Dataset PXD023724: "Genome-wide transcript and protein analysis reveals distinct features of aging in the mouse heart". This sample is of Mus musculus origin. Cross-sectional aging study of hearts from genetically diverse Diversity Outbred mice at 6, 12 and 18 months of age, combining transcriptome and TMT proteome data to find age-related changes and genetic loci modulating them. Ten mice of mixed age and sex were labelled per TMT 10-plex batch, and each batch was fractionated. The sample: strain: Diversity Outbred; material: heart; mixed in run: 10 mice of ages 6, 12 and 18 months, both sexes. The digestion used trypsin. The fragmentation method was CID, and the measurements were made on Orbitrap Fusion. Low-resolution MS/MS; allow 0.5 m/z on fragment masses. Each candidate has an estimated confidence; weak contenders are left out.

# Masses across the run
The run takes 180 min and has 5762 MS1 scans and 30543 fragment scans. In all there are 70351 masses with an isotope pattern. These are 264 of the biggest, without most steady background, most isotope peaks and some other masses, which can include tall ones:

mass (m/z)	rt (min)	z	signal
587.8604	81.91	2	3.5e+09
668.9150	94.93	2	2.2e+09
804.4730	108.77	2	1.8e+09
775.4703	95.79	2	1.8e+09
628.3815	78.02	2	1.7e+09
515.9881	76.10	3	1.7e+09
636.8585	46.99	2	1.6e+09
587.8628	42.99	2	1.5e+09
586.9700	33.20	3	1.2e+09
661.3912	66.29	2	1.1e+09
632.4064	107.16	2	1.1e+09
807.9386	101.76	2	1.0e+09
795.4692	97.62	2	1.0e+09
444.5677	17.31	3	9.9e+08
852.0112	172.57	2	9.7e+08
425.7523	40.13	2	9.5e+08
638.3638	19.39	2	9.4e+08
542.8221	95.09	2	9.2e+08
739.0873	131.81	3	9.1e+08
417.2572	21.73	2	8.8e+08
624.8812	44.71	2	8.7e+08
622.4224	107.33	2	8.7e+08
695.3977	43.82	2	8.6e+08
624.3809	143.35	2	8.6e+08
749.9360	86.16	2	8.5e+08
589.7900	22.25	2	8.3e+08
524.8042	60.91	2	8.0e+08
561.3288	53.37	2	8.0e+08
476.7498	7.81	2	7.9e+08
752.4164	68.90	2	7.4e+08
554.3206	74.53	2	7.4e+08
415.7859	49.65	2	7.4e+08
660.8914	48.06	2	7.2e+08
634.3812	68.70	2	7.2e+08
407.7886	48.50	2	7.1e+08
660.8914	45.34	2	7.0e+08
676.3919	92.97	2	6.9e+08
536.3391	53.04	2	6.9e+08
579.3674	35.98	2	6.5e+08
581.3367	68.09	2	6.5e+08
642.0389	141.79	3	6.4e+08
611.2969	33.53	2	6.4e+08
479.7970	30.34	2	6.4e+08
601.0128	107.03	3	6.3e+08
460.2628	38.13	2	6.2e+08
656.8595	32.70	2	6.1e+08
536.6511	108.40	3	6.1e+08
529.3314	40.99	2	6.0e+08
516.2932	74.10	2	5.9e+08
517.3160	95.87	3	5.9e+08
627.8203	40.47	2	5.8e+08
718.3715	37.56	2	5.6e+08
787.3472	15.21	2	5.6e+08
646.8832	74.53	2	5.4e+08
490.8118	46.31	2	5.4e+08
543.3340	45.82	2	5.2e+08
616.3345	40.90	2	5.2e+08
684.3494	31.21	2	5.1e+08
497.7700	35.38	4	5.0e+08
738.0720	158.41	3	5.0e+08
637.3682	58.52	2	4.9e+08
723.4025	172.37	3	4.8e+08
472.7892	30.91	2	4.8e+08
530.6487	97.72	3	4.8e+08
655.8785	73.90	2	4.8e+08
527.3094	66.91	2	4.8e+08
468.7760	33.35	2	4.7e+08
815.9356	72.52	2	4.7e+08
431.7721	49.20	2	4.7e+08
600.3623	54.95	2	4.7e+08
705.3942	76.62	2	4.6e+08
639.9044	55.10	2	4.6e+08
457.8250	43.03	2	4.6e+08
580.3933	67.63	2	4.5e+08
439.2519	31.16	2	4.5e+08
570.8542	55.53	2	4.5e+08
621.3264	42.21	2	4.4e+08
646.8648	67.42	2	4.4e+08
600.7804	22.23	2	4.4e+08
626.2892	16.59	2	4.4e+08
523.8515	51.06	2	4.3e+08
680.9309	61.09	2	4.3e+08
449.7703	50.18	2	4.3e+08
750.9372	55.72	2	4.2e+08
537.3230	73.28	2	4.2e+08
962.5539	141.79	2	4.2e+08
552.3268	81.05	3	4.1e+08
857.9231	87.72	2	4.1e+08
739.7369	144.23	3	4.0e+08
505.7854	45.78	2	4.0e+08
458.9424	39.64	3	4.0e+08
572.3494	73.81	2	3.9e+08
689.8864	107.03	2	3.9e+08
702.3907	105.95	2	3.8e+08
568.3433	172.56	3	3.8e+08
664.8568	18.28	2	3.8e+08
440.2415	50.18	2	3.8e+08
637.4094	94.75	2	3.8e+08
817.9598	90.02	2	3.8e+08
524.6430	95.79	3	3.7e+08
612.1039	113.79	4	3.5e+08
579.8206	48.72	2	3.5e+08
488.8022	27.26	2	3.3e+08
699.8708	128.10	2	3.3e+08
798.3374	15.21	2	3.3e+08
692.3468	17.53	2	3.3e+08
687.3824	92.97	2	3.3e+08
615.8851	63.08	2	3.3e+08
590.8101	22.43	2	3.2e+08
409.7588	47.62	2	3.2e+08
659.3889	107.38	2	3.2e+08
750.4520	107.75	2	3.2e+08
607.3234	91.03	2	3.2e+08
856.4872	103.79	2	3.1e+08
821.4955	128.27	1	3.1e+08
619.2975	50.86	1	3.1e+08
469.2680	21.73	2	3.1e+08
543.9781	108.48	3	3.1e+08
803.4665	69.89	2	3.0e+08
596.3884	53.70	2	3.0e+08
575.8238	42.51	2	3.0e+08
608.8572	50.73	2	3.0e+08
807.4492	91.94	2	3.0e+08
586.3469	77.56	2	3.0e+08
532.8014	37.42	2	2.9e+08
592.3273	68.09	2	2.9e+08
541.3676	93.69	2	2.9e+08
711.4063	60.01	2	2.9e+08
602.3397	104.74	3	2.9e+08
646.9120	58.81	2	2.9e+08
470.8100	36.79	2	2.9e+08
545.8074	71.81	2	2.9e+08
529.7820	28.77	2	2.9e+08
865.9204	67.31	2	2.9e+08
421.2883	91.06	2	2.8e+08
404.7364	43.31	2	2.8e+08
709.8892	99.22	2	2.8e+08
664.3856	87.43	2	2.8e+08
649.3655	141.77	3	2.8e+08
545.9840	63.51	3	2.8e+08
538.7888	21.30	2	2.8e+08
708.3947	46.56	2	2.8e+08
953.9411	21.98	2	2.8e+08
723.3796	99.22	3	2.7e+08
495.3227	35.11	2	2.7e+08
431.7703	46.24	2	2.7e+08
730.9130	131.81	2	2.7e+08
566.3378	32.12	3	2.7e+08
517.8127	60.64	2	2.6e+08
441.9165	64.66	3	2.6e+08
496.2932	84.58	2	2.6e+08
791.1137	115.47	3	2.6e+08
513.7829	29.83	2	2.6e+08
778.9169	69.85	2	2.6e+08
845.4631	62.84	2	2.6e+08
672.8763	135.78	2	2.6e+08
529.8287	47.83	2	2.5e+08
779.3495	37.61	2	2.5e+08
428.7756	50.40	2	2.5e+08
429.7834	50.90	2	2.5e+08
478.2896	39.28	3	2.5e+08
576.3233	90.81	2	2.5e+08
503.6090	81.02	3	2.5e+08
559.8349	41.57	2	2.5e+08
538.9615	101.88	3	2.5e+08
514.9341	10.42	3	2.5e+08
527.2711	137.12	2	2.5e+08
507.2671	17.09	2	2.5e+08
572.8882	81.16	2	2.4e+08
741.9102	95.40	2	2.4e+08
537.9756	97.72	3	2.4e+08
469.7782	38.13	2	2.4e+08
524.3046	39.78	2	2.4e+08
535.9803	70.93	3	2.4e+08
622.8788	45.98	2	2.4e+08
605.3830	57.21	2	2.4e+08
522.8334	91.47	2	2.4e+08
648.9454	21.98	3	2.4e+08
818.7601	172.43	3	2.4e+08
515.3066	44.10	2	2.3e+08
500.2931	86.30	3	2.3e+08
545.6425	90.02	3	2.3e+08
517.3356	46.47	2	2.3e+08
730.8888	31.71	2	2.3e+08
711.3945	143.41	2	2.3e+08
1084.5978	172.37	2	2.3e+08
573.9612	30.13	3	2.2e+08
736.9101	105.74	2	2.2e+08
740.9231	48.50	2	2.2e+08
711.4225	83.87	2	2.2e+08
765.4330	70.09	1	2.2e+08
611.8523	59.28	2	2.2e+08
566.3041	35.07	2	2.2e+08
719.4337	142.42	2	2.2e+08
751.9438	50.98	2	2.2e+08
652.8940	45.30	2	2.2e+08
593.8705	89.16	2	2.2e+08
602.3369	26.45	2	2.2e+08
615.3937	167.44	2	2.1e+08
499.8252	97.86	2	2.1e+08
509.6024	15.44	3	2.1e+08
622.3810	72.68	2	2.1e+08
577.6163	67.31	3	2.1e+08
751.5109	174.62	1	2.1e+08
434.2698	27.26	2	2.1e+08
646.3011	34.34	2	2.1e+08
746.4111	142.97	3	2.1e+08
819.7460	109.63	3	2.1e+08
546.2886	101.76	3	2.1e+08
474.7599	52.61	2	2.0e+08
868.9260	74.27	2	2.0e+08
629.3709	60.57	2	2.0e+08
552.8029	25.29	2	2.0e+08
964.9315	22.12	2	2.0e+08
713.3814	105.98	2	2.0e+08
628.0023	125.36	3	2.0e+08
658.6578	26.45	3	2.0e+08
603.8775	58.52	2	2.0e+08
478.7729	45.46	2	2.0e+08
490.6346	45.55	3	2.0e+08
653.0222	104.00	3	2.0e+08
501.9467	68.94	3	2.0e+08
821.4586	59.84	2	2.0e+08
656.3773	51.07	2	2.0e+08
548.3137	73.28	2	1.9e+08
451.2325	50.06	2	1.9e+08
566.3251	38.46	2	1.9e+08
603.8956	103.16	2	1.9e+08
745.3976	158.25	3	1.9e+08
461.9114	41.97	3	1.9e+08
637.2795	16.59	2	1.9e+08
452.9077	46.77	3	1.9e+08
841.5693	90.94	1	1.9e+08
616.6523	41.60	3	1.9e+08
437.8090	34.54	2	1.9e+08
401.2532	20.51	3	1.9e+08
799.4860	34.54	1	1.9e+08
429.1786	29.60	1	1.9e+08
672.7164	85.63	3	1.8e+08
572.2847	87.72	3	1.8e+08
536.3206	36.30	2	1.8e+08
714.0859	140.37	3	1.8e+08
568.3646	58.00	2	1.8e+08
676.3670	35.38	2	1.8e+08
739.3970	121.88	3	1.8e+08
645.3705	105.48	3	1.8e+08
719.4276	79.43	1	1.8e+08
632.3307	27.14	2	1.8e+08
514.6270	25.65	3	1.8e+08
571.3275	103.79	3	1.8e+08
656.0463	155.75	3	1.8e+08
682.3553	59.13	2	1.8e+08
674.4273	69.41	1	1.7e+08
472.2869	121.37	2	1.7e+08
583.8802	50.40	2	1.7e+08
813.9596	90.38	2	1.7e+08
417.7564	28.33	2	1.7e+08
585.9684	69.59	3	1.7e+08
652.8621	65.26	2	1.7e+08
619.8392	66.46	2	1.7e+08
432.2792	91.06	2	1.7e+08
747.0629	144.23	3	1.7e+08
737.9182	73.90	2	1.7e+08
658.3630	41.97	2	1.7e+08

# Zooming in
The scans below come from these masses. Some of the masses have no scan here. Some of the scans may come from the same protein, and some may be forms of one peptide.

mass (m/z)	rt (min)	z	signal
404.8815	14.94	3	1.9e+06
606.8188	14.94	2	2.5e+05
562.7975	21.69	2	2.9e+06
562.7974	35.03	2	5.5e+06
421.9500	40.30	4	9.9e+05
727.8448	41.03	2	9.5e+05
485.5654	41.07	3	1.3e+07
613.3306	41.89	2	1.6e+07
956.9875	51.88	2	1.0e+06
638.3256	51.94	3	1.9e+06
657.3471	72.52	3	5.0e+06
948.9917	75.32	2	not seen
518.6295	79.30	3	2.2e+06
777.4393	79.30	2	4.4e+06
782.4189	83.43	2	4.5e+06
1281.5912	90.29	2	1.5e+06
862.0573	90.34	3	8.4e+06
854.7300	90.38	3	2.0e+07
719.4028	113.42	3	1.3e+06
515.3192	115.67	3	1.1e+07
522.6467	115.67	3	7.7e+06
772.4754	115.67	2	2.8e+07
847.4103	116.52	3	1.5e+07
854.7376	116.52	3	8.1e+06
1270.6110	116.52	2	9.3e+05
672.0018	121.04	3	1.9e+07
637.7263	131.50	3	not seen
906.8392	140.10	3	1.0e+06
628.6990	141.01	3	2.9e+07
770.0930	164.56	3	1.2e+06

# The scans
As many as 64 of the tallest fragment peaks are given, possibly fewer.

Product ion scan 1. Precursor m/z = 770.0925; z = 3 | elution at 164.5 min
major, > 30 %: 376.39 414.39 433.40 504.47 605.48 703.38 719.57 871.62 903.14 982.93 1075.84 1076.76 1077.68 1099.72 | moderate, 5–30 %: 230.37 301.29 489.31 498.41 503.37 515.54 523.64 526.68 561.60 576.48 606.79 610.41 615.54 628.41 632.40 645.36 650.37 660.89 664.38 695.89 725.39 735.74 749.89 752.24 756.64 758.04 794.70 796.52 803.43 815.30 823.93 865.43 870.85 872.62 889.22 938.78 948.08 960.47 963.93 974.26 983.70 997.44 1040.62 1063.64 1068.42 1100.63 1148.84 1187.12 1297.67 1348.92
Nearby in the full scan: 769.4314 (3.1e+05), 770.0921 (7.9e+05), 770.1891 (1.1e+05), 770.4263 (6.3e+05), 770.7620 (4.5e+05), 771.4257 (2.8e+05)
What it could be: not identified

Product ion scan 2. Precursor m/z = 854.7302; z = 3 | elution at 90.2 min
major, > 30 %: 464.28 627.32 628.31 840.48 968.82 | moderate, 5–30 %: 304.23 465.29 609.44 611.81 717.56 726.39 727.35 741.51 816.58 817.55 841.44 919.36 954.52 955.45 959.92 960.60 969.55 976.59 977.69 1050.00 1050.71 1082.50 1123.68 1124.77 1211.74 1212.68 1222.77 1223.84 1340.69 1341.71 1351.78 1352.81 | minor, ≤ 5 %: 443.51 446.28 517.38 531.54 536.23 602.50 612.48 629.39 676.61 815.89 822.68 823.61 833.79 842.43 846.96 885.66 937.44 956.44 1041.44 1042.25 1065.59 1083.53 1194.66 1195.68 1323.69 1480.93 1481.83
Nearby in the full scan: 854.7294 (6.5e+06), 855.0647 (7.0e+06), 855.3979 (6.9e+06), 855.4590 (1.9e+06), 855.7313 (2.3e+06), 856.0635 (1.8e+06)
What it could be:
* (+229.16)-TSLADVC(+57.02)FVEEQNNVYC(+57.02)ER, 0.99
Fragment matches:
ion	m/z
b15^2	968.82
y4	627.32
y3	464.28
y4 M+1	628.31
y6	840.48
b6	816.58
y7	954.52
b9	1222.77
b7	976.59
y7 M+1	955.45
b8	1123.68
y5	726.39
y8	1082.50
y6 M+1	841.44
b8 M+1	1124.77
b6 M+1	817.55
b5	717.56
y2	304.23
b14^2	919.36
b9^2	611.81
b10	1351.78
y3 M+1	465.29
b7 M+1	977.69
y9	1211.74
y5 M+1	727.35
y4-18	609.44
y9 M+1	1212.68
b16^2	1050.00
y10	1340.69
y8 M+1	1083.53
b11 M+1	1481.83
y3-18	446.28
y8-17	1065.59
b11	1480.93
b4	602.50
b3	531.54
b10^2	676.61
y7-17	937.44

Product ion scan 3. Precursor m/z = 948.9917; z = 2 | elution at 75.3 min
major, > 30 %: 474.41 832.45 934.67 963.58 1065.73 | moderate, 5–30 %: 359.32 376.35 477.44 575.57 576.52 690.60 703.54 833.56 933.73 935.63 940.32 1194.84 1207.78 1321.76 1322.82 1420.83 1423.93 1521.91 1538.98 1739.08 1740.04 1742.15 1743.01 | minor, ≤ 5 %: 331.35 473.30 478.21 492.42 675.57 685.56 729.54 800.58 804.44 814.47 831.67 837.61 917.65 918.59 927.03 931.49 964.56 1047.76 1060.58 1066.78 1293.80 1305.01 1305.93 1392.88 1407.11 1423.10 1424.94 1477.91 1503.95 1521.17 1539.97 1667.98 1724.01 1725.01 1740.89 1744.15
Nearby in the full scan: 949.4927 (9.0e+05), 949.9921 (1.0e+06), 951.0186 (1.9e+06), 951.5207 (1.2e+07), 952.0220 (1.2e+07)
What it could be:
* (+229.16)-EDTQEMPFNVTK(+229.16), 0.99
Fragment matches:
ion	m/z
y6	934.67
b5	832.45
b6	963.58
y7	1065.73
b2	474.41
y10	1423.93
precursor-18^2	940.32
y2	477.44
y8	1194.84
y1	376.35
b10	1420.83
y6 M+1	935.63
b4	703.54
b9	1321.76
y9	1322.82
y4	690.60
y3	576.52
y11	1538.98
b8	1207.78
b1	359.32
b3	575.57
b5 M+1	833.56
y6-17	917.65
y10 M+1	1424.94
b4-18	685.56
y5	837.61
y11 M+1	1539.97
y7 M+1	1066.78
a4	675.57
y7-18	1047.76
b6 M+1	964.56
a10	1392.88
a1	331.35
b5-18	814.47
b7	1060.58
b11-18	1503.95
a9	1293.80

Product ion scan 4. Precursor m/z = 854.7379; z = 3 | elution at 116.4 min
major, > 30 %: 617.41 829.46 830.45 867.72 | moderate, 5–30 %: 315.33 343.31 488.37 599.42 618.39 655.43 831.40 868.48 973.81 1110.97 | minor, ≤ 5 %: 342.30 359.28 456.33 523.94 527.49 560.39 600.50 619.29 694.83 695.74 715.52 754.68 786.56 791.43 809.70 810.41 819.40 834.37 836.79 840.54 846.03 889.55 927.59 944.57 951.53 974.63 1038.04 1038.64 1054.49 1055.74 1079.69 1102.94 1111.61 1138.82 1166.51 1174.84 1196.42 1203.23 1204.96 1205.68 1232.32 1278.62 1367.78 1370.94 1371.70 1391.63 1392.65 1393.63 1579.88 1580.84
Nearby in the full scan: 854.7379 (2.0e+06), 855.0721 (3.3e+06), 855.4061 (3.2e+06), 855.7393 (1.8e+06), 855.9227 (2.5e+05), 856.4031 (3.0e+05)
What it could be:
* (+229.16)-ILAQMTGTEYMQDPDEEALR, carrying a sodium ion in place of a proton (+21.982 Da) at an undetermined site, 0.90
Fragment matches:
ion	m/z
y7	829.46
b13^2	867.72
y7 M+1	830.45
y5	617.41
b15^2	973.81
b1	343.31
y4	488.37
y19^2	1110.97
b4	655.43
y5 M+1	618.39
a1	315.33
y3	359.28
b3	527.49
b2	456.33
b16^2	1038.04
b5	786.56
y3-17	342.30

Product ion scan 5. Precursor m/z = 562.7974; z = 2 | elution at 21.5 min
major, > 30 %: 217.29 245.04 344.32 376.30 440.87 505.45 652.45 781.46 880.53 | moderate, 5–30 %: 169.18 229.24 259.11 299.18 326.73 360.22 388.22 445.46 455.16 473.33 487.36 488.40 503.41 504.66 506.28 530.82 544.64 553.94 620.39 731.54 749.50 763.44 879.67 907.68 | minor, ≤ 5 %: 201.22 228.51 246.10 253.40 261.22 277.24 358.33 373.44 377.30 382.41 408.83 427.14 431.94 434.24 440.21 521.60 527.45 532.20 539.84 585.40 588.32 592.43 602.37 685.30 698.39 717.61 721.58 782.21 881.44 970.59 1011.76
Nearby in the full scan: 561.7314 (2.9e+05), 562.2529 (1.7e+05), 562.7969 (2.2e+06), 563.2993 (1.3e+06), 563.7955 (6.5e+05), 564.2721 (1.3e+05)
What it could be:
* LMVEM(+15.99)EK(+229.16), 0.99
Fragment matches:
ion	m/z
y4	781.46
y3	652.45
y1	376.30
y5	880.53
b2	245.04
y2	505.45
y5^2	440.87
a2	217.29
b3	344.32
b4	473.33
precursor-18^2	553.94
b6	749.50
b5	620.39
y2 M+1	506.28
y4-18	763.44
y2-17	488.40
y2-18	487.36
y5 M+1	881.44
y1 M+1	377.30
y1-18	358.33
b5-18	602.37

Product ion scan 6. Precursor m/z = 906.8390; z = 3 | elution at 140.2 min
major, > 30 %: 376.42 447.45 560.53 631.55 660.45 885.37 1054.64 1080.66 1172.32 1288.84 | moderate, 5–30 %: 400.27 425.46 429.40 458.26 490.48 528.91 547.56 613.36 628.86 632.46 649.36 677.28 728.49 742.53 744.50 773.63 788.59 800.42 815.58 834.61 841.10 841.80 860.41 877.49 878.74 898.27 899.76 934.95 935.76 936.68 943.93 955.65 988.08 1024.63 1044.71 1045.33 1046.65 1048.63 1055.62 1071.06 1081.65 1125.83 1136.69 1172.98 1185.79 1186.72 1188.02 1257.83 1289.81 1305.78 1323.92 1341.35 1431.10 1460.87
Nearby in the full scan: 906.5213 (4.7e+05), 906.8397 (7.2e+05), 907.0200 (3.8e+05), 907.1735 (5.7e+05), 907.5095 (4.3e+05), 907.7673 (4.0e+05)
What it could be:
* (+229.16)-QLQELNVAYN(+0.98)GAGDTVALALAK(+229.16), 0.90
Fragment matches:
ion	m/z
y2	447.45
y3	560.53
y1	376.42
b21^2	1172.32
y4	631.55
b7	1054.64
b9	1288.84
b17^2	988.08
b20^2	1136.69
y6	815.58
b18^2	1044.71
b8	1125.83
b9 M+1	1289.81
y5	744.50
y4 M+1	632.46
b11	1460.87
b7 M+1	1055.62
b4	728.49
y2-18	429.40
b6	955.65

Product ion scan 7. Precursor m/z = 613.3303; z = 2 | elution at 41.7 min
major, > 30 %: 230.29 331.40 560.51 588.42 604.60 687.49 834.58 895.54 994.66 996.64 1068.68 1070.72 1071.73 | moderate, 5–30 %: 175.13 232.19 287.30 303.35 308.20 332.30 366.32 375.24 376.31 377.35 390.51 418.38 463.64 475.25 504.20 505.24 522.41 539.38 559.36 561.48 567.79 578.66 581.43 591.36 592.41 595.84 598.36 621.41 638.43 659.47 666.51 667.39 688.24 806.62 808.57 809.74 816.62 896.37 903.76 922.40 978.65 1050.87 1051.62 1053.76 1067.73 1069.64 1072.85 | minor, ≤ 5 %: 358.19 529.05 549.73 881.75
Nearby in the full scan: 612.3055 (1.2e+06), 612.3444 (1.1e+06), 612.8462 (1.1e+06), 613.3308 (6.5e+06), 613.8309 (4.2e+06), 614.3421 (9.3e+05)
What it could be:
* (+229.16)-TSGIVFC(+57.02)GR, 0.99
Fragment matches:
ion	m/z
b5	687.49
y8	895.54
b6	834.58
precursor-18^2	604.60
b4	588.42
b7	994.66
b1	331.40
y4-17	522.41
b2	418.38
y5	638.43
y3-17	375.24
y7	808.57
b8	1051.62
y4	539.38
b3	475.25
y2	232.19
y8 M+1	896.37
a2	390.51
y5-17	621.41
a5	659.47
b6-18	816.62
y7 M+1	809.74
a1	303.35
y1	175.13
a6	806.62

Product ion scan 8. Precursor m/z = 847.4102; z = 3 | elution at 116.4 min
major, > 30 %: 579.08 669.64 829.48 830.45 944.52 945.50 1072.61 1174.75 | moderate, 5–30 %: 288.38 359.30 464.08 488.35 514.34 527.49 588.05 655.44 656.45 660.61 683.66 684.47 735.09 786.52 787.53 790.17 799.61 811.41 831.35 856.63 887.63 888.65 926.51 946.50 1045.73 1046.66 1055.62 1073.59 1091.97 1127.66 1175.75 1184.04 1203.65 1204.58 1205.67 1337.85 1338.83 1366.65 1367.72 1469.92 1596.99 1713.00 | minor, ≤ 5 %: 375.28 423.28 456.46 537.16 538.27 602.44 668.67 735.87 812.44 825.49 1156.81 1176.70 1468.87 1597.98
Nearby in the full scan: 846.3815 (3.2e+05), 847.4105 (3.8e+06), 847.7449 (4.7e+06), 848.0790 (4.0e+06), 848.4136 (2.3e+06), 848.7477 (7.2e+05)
Relative to scan 4, the neutral mass is about 21.98 Da lighter. Recurring here: that scan's b2, b3, b4, b5, y3, y4 and y7. Shifted by that mass, divided by the ion's charge: that scan's b13^2 to 856.63.
What it could be:
* (+229.16)-ILAQMTGTEYMQDPDEEALR, 0.99
Fragment matches:
ion	m/z
y8	944.52
y7	829.48
y8 M+1	945.50
y9	1072.61
b10^2	669.64
y7 M+1	830.45
b9	1174.75
y9 M+1	1073.59
b9 M+1	1175.75
b5	786.52
b4	655.44
b11^2	735.09
b10	1337.85
b6	887.63
y10	1203.65
y10 M+1	1204.58
b9^2	588.05
b19^2	1184.04
b10 M+1	1338.83
y4	488.35
b6 M+1	888.65
b10-18^2	660.61
y3	359.30
b3	527.49
b5 M+1	787.53
y11	1366.65
y7-18	811.41
y9-17	1055.62
b8	1045.73
b12	1596.99
b13^2	856.63
b4 M+1	656.45
y2	288.38
b2	456.46
b12 M+1	1597.98
y10^2	602.44
b11	1468.87

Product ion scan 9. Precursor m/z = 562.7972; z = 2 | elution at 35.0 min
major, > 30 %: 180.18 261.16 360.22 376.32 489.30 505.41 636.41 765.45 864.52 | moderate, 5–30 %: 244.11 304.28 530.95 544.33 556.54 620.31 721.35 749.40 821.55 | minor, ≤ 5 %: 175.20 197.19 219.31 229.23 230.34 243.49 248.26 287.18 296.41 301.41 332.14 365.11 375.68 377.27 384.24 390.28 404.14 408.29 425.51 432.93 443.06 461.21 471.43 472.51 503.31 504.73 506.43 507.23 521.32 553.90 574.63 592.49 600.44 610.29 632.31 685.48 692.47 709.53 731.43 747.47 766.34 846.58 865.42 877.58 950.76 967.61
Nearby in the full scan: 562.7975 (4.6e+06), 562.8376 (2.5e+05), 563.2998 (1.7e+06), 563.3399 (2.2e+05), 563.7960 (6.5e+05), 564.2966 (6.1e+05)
The same precursor as scan 5, but 13 min later. A modification may sit on another residue here, which would move the fragments between the two sites. Recurring here: scan 5's b5, b6, y1 and y2.
What it could be:
* LM(+15.99)VEMEK(+229.16), 0.99
Fragment matches:
ion	m/z
y5	864.52
y1	376.32
y3	636.41
b2	261.16
y4	765.45
y2	505.41
b3	360.22
b4	489.30
b6	749.40
b5	620.31
b2-17	244.11
a6	721.35
precursor-18^2	553.90
a4	461.21
y4-18	747.47
b6-18	731.43
y4 M+1	766.34
y5 M+1	865.42
y1 M+1	377.27

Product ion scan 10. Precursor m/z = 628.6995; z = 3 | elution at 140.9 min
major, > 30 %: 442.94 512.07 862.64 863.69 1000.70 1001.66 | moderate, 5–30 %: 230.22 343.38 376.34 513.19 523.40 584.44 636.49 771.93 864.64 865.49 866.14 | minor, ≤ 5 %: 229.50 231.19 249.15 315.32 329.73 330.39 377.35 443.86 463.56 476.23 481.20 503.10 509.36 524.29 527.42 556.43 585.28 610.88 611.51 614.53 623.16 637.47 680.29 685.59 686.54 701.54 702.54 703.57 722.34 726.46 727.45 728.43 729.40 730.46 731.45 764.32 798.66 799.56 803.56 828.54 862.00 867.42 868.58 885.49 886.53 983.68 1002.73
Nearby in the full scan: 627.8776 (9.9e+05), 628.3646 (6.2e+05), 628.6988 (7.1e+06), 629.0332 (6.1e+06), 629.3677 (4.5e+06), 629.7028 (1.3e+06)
What it could be:
* (+229.16)-IVAATLSDPELFK(+229.16) plus a sodium ion in place of a proton (+21.982 Da), site not determined, 0.40
Fragment matches:
ion	m/z
b8^2	512.07
y5	862.64
y1	376.34
y3	636.49
b1	343.38
y2	523.40
b4	584.44
y3 M+1	637.47
a1	315.32
b5	685.59
y1 M+1	377.35
b6	798.66
y2 M+1	524.29
b4 M+1	585.28

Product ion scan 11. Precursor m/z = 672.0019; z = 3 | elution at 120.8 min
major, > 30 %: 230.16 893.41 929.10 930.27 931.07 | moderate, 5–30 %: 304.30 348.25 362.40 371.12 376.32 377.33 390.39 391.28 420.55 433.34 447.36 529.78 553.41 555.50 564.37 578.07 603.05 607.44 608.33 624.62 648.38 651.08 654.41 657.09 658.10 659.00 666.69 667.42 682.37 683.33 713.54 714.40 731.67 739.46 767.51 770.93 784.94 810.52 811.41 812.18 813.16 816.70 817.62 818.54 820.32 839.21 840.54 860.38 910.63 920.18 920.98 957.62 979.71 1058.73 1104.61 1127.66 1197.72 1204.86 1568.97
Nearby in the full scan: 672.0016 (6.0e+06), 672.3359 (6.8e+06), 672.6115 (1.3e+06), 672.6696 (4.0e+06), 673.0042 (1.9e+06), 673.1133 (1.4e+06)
What it could be: no confident match

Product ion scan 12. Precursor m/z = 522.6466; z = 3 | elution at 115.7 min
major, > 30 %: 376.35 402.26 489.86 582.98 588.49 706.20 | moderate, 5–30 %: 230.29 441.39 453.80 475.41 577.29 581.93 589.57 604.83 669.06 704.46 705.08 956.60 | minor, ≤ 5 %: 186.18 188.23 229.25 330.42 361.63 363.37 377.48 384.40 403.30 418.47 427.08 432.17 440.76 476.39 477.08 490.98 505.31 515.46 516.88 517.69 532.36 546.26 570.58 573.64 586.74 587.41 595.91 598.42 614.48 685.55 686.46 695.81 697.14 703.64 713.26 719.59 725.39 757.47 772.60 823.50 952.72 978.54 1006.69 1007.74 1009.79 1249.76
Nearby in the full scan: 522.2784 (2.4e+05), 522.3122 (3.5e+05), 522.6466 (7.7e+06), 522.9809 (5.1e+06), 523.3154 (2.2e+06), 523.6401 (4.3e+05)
What it could be:
* (+229.16)-GDLVGGLDIVK(+229.16) plus a sodium ion in place of a proton (+21.982 Da), site not determined, 0.90
Fragment matches:
ion	m/z
y3	588.49
b8^2	489.86
b2	402.26
y9^2	582.98
y1	376.35
y2	475.41
y3 M+1	589.57
b9^2	546.26
b10^2	595.91
y2 M+1	476.39
b3	515.46
b2 M+1	403.30
y1 M+1	377.48
y4^2	363.37
b4	614.48
b7-18	823.50
y7	952.72
b8	978.54

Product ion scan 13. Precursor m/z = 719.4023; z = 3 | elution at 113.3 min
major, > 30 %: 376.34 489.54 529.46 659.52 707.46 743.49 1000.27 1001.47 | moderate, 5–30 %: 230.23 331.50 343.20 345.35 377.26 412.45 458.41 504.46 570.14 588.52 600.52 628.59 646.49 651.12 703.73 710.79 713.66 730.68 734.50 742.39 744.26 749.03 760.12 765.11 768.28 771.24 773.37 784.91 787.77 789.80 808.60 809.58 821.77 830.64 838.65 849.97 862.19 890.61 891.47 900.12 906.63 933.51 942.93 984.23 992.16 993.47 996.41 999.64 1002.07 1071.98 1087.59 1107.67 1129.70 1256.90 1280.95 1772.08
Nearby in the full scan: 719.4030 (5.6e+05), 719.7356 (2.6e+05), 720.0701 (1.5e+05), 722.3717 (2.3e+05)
What it could be: no confident match

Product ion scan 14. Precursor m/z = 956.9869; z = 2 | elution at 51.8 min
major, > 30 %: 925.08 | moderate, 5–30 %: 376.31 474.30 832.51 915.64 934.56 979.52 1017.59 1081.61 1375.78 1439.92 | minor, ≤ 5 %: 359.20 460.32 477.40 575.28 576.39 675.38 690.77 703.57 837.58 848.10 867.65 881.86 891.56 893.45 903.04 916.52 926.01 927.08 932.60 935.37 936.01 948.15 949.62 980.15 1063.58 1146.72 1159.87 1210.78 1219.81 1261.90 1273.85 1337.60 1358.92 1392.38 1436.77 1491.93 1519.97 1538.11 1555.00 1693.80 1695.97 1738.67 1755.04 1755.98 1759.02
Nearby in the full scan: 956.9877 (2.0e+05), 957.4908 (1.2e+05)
Compared with scan 3, this peptide measures about 15.99 Da heavier. Shared peaks include scan 3's b1, b2, b5, y1, y2, y3, y5 and y6. Moved by the same mass: that scan's b6 to 979.52, b10 to 1436.77, y7 to 1081.61, y10 to 1439.92.
What it could be:
* (+229.16)-EDTQEM(+15.99)PFNVTK(+229.16), 0.99
Fragment matches:
ion	m/z
y6	934.56
b2	474.30
b5	832.51
b6	979.52
y7	1081.61
y10	1439.92
y1	376.31
b1	359.20
precursor-18^2	948.15
y3	576.39
b10	1436.77
a4	675.38
y2	477.40
y6 M+1	935.37
y5	837.58

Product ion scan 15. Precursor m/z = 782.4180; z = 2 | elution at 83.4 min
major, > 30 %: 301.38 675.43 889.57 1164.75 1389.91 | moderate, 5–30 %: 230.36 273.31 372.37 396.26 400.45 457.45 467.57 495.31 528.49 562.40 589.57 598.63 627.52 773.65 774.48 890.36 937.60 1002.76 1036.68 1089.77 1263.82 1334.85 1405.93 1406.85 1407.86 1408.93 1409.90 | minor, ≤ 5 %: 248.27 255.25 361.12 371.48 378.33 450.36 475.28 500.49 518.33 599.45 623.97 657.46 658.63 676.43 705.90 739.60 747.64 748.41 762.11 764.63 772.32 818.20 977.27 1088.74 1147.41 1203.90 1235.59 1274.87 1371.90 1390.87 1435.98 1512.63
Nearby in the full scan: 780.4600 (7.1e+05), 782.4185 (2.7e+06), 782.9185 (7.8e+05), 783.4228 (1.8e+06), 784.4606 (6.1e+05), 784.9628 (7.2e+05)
What it could be:
* (+229.16)-AVGAVFDISNADR, 0.99
Fragment matches:
ion	m/z
y6	675.43
b7	889.57
b12	1389.91
y11	1164.75
b1	301.38
y12	1263.82
b5	627.52
precursor-18^2	773.65
b2	400.45
b8	1002.76
y8	937.60
b4	528.49
y9	1036.68
b3	457.45
y2-17 or a1	273.31
y5	562.40
a2	372.37
b10	1203.90
y6 M+1	676.43
a4	500.49
b11	1274.87
y6-18	657.46
b12 M+1	1390.87
b12-18	1371.90
y4	475.28

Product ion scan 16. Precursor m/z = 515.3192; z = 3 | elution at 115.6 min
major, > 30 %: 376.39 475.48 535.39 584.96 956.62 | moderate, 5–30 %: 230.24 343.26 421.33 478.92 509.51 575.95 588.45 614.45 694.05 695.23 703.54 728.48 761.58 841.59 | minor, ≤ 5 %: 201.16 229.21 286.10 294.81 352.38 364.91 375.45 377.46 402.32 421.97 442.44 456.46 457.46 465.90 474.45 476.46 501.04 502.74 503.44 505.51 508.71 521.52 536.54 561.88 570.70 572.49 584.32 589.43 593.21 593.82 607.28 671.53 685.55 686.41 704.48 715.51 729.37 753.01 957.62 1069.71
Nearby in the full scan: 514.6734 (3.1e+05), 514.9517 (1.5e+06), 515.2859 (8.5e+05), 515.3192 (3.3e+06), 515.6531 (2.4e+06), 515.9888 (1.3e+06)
Compared with scan 12, this peptide measures about 21.98 Da lighter. Recurring here: scan 12's b2, b4, y1, y2 and y3. Shifted by that mass, divided by the ion's charge: scan 12's b8 to 956.62, b8^2 to 478.92, b9^2 to 535.39, b10^2 to 584.96.
What it could be:
* (+229.16)-GDLVGGLDIVK(+229.16), 0.99
Fragment matches:
ion	m/z
b9^2	535.39
y2	475.48
b10^2	584.96
y1	376.39
b8	956.62
b4	614.45
b7^2	421.33
b6	728.48
b8^2	478.92
y3	588.45
y4	703.54
precursor-18^3	509.51
b7	841.59
b10-18^2	575.95
b8 M+1	957.62
y2 M+1	476.46
b5	671.53
y1 M+1	377.46
b2	402.32
b9	1069.71
y3^2	294.81
b6 M+1	729.37
y4 M+1	704.48
y3 M+1	589.43

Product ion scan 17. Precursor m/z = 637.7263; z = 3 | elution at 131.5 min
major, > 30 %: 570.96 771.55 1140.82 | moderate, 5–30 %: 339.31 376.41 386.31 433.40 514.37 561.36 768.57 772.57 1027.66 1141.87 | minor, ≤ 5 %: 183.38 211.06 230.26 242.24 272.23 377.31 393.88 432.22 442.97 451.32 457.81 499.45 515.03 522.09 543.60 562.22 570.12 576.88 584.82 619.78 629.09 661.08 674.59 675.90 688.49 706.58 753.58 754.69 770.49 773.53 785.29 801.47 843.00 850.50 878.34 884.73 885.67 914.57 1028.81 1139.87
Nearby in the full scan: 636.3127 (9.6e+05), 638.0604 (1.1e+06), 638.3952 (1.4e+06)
What it could be:
* (+229.16)-AGETVNLLIPIQGK(+229.16), 0.99
Fragment matches:
ion	m/z
y5	771.55
b9	1140.82
b9^2	570.96
y2	433.40
y5^2	386.31
b8^2	514.37
y3	561.36
b8	1027.66
y5 M+1	772.57
b9 M+1	1141.87
y1	376.41
y6	884.73
b7	914.57
y3 M+1	562.22
b7^2	457.81
y4	674.59
b11^2	675.90
b6	801.47
b8 M+1	1028.81
y6 M+1	885.67

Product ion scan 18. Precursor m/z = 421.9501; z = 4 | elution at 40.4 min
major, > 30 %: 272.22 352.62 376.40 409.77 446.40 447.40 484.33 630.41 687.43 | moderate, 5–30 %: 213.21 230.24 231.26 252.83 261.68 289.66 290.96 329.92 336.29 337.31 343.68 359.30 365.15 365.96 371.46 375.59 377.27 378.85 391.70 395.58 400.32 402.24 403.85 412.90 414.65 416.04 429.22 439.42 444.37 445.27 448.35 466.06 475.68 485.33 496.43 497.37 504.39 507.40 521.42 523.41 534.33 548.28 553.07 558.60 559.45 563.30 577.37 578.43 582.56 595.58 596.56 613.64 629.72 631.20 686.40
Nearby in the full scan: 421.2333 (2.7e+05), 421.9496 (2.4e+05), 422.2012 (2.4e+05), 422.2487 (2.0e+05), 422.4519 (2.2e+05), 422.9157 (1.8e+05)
What it could be:
* (+229.16)-LTADFRDDPDPR + a calcium ion in place of two protons (+37.947 Da) (site open), 0.90
Fragment matches:
ion	m/z
y2	272.22
b4	630.41
y8^3	352.62
y6^2	376.40
b2	444.37
b8^2	582.56
b3-18	497.37

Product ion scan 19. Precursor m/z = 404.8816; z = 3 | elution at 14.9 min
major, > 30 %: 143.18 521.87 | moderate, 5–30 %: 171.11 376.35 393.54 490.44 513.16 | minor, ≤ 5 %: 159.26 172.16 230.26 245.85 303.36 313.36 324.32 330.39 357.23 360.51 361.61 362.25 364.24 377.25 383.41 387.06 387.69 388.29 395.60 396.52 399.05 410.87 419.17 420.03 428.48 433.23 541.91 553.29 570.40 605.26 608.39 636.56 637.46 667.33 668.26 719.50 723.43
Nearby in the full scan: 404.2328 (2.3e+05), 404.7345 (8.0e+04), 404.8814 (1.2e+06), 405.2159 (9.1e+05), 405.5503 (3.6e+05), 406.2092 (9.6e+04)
What it could be:
* GIWHNDNK(+229.16), 0.99
Fragment matches:
ion	m/z
y6^2	521.87
a2	143.18
b2	171.11
y1	376.35
y6-18^2 or y6-17^2	513.16
y2	490.44
precursor-18^3	399.05
b7^2	419.17
y4	719.50
y1 M+1	377.25

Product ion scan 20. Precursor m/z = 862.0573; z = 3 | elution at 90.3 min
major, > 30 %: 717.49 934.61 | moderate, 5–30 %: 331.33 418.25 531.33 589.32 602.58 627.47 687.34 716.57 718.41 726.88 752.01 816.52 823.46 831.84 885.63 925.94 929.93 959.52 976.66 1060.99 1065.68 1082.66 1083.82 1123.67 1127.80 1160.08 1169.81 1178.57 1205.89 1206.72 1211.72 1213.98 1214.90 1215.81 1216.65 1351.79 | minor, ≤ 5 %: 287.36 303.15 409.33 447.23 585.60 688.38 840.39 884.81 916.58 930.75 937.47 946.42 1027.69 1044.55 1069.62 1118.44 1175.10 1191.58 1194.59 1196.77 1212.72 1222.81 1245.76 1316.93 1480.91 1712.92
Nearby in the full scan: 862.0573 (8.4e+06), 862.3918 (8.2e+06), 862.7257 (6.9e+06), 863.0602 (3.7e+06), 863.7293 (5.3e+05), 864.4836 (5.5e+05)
Relative to scan 2, the neutral mass is about 21.98 Da heavier. Shared peaks include scan 2's b6, b7, b8, b9, y4, y6, y8 and y9. Moved by the same mass, divided by the ion's charge: scan 2's b10^2 to 687.34.
What it could be:
* (+229.16)-TSLADVC(+57.02)FVEEQNNVYC(+57.02)ER with a sodium ion in place of a proton (+21.982 Da) (unlocalised), 0.90
Fragment matches:
ion	m/z
b5	717.49
y14^2	934.61
y18^2	1127.80
y9	1211.72
b5 M+1	718.41
b18^2	1205.89
b6	816.52
y8	1082.66
b1	331.33
y8 M+1	1083.82
b10^2	687.34
b4	602.58
b8	1123.67
b7	976.66
y4	627.47
b11^2	752.01
b3	531.33
b2	418.25
y6-17	823.46
y3-17	447.23
y7-17	937.47
b9	1222.81
y6	840.39
y9 M+1	1212.72
y16^2	1027.69
y2-17	287.36
b18-18^2	1196.77

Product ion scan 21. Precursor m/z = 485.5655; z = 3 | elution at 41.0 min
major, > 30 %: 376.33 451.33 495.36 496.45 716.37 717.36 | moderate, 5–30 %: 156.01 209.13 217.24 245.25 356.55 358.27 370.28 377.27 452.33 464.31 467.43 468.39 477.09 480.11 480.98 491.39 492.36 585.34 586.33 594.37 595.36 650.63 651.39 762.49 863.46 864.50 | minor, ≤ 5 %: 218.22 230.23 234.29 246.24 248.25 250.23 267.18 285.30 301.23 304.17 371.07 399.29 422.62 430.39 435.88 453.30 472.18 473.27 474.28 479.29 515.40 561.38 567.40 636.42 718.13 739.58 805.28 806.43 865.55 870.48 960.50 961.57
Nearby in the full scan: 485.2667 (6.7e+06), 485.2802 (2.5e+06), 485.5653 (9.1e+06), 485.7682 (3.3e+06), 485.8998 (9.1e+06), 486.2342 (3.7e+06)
What it could be:
* (+229.16)-AGHPFMWNEH, 0.99
Fragment matches:
ion	m/z
b3	495.36
y5	716.37
b3 M+1	496.45
y7^2	480.98
y4	585.34
a3	467.43
b9^2	650.63
y1	156.01
b2	358.27
y6	863.46
b5^2	370.28
b6^2	435.88
y2	285.30
b1	301.23
b3^2	248.25
y2-18	267.18
b5	739.58
b6	870.48
y7	960.50
y3	399.29

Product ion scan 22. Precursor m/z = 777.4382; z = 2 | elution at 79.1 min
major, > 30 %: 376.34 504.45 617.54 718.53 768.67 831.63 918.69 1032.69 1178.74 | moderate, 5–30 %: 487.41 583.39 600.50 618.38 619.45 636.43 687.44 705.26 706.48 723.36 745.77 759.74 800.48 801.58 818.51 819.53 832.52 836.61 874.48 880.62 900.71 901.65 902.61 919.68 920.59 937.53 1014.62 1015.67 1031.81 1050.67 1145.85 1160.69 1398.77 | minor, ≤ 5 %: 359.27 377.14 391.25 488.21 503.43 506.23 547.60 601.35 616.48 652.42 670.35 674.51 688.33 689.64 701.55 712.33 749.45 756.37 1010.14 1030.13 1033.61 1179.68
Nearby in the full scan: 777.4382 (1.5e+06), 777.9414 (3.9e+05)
What it could be:
* SASYNLSLTLQK(+229.16), 0.99
Fragment matches:
ion	m/z
y4	718.53
y2	504.45
y6	918.69
y1	376.34
y3	617.54
y5	831.63
b10-18	1032.69
b11	1178.74
precursor-18^2	768.67
b8-18	818.51
y6 M+1	919.68
b10	1050.67
b6	636.43
b8	836.61
y7	1031.81
b7	723.36
b9	937.53
b11-18	1160.69
y2-17	487.41
y6-17	901.65
y3-17	600.50
y8	1145.85
y5 M+1	832.52
y6-18	900.71
y6-17 M+1	902.61
y1-17	359.27
y1 M+1	377.14
b11 M+1	1179.68
y3-17 M+1	601.35
y2-17 M+1	488.21
b4-18	391.25
b5-17	506.23
y4-17	701.55

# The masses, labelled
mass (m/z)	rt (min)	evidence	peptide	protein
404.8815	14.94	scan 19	GIWHNDNK(+229.16)	Ckm (or a close relative)
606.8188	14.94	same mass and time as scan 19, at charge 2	GIWHNDNK(+229.16)	Ckm (or a close relative)
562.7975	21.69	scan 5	LMVEM(+15.99)EK(+229.16)	Ckm
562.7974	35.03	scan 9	LM(+15.99)VEMEK(+229.16)	Ckm
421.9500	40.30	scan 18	(+229.16)-LTADFRDDPDPR plus a calcium ion in place of two protons (+37.947 Da), site not determined	Got1
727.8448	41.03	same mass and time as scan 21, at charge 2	(+229.16)-AGHPFMWNEH	Ckm
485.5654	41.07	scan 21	(+229.16)-AGHPFMWNEH	Ckm
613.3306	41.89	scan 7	(+229.16)-TSGIVFC(+57.02)GR	Serpinb6b
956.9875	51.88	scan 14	(+229.16)-EDTQEM(+15.99)PFNVTK(+229.16)	Serpinb6b
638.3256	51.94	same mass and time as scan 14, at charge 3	(+229.16)-EDTQEM(+15.99)PFNVTK(+229.16)	Serpinb6b
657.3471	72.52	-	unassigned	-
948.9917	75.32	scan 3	(+229.16)-EDTQEMPFNVTK(+229.16)	Serpinb6b
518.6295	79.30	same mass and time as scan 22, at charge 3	SASYNLSLTLQK(+229.16)	Ldb3
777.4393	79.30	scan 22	SASYNLSLTLQK(+229.16)	Ldb3
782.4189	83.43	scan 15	(+229.16)-AVGAVFDISNADR	Ckm
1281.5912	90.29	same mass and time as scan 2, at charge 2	(+229.16)-TSLADVC(+57.02)FVEEQNNVYC(+57.02)ER	Ldb3
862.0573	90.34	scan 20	(+229.16)-TSLADVC(+57.02)FVEEQNNVYC(+57.02)ER plus a sodium ion in place of a proton (+21.982 Da), site not determined	Ldb3
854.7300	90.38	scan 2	(+229.16)-TSLADVC(+57.02)FVEEQNNVYC(+57.02)ER	Ldb3
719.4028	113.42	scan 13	unassigned	-
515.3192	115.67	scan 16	(+229.16)-GDLVGGLDIVK(+229.16)	Glrx3
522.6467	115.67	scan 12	(+229.16)-GDLVGGLDIVK(+229.16) with a sodium ion in place of a proton (+21.982 Da); the site is not settled	Glrx3
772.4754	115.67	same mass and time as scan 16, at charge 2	(+229.16)-GDLVGGLDIVK(+229.16)	Glrx3
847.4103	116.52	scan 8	(+229.16)-ILAQMTGTEYMQDPDEEALR	Ldb3
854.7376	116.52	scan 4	(+229.16)-ILAQMTGTEYMQDPDEEALR plus a sodium ion in place of a proton (+21.982 Da), site not determined	Ldb3
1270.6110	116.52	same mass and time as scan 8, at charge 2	(+229.16)-ILAQMTGTEYMQDPDEEALR	Ldb3
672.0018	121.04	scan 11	unassigned	-
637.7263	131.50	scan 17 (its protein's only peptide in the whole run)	(+229.16)-AGETVNLLIPIQGK(+229.16)	Mybphl (rests on one peptide)
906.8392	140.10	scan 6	(+229.16)-QLQELNVAYN(+0.98)GAGDTVALALAK(+229.16)	Nlrx1
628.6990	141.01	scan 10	(+229.16)-IVAATLSDPELFK(+229.16) with a sodium ion in place of a proton (+21.982 Da); the site is not settled (only a guess)	Got1, if the peptide is right
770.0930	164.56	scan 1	unassigned	-

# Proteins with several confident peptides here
- Scans 2, 4, 8, 20 and 22: 3 peptides of LIM domain-binding protein 3 (Ldb3, Q9JKS4). These scans cover residues 71-82, 274-293 and 578-596 of its 723 residues.
- Scans 3, 7 and 14: 2 peptides of NK13 (Serpinb6b, O08804). These scans cover residues 182-193 and 365-373 of its 377 residues.
- Scans 5, 9, 15, 19 and 21: 4 peptides of Creatine kinase M-type (Ckm, P07310). These scans cover residues 216-223, 267-276, 329-341 and 359-365 of its 381 residues. 1 of the peptides could also come from a close relative.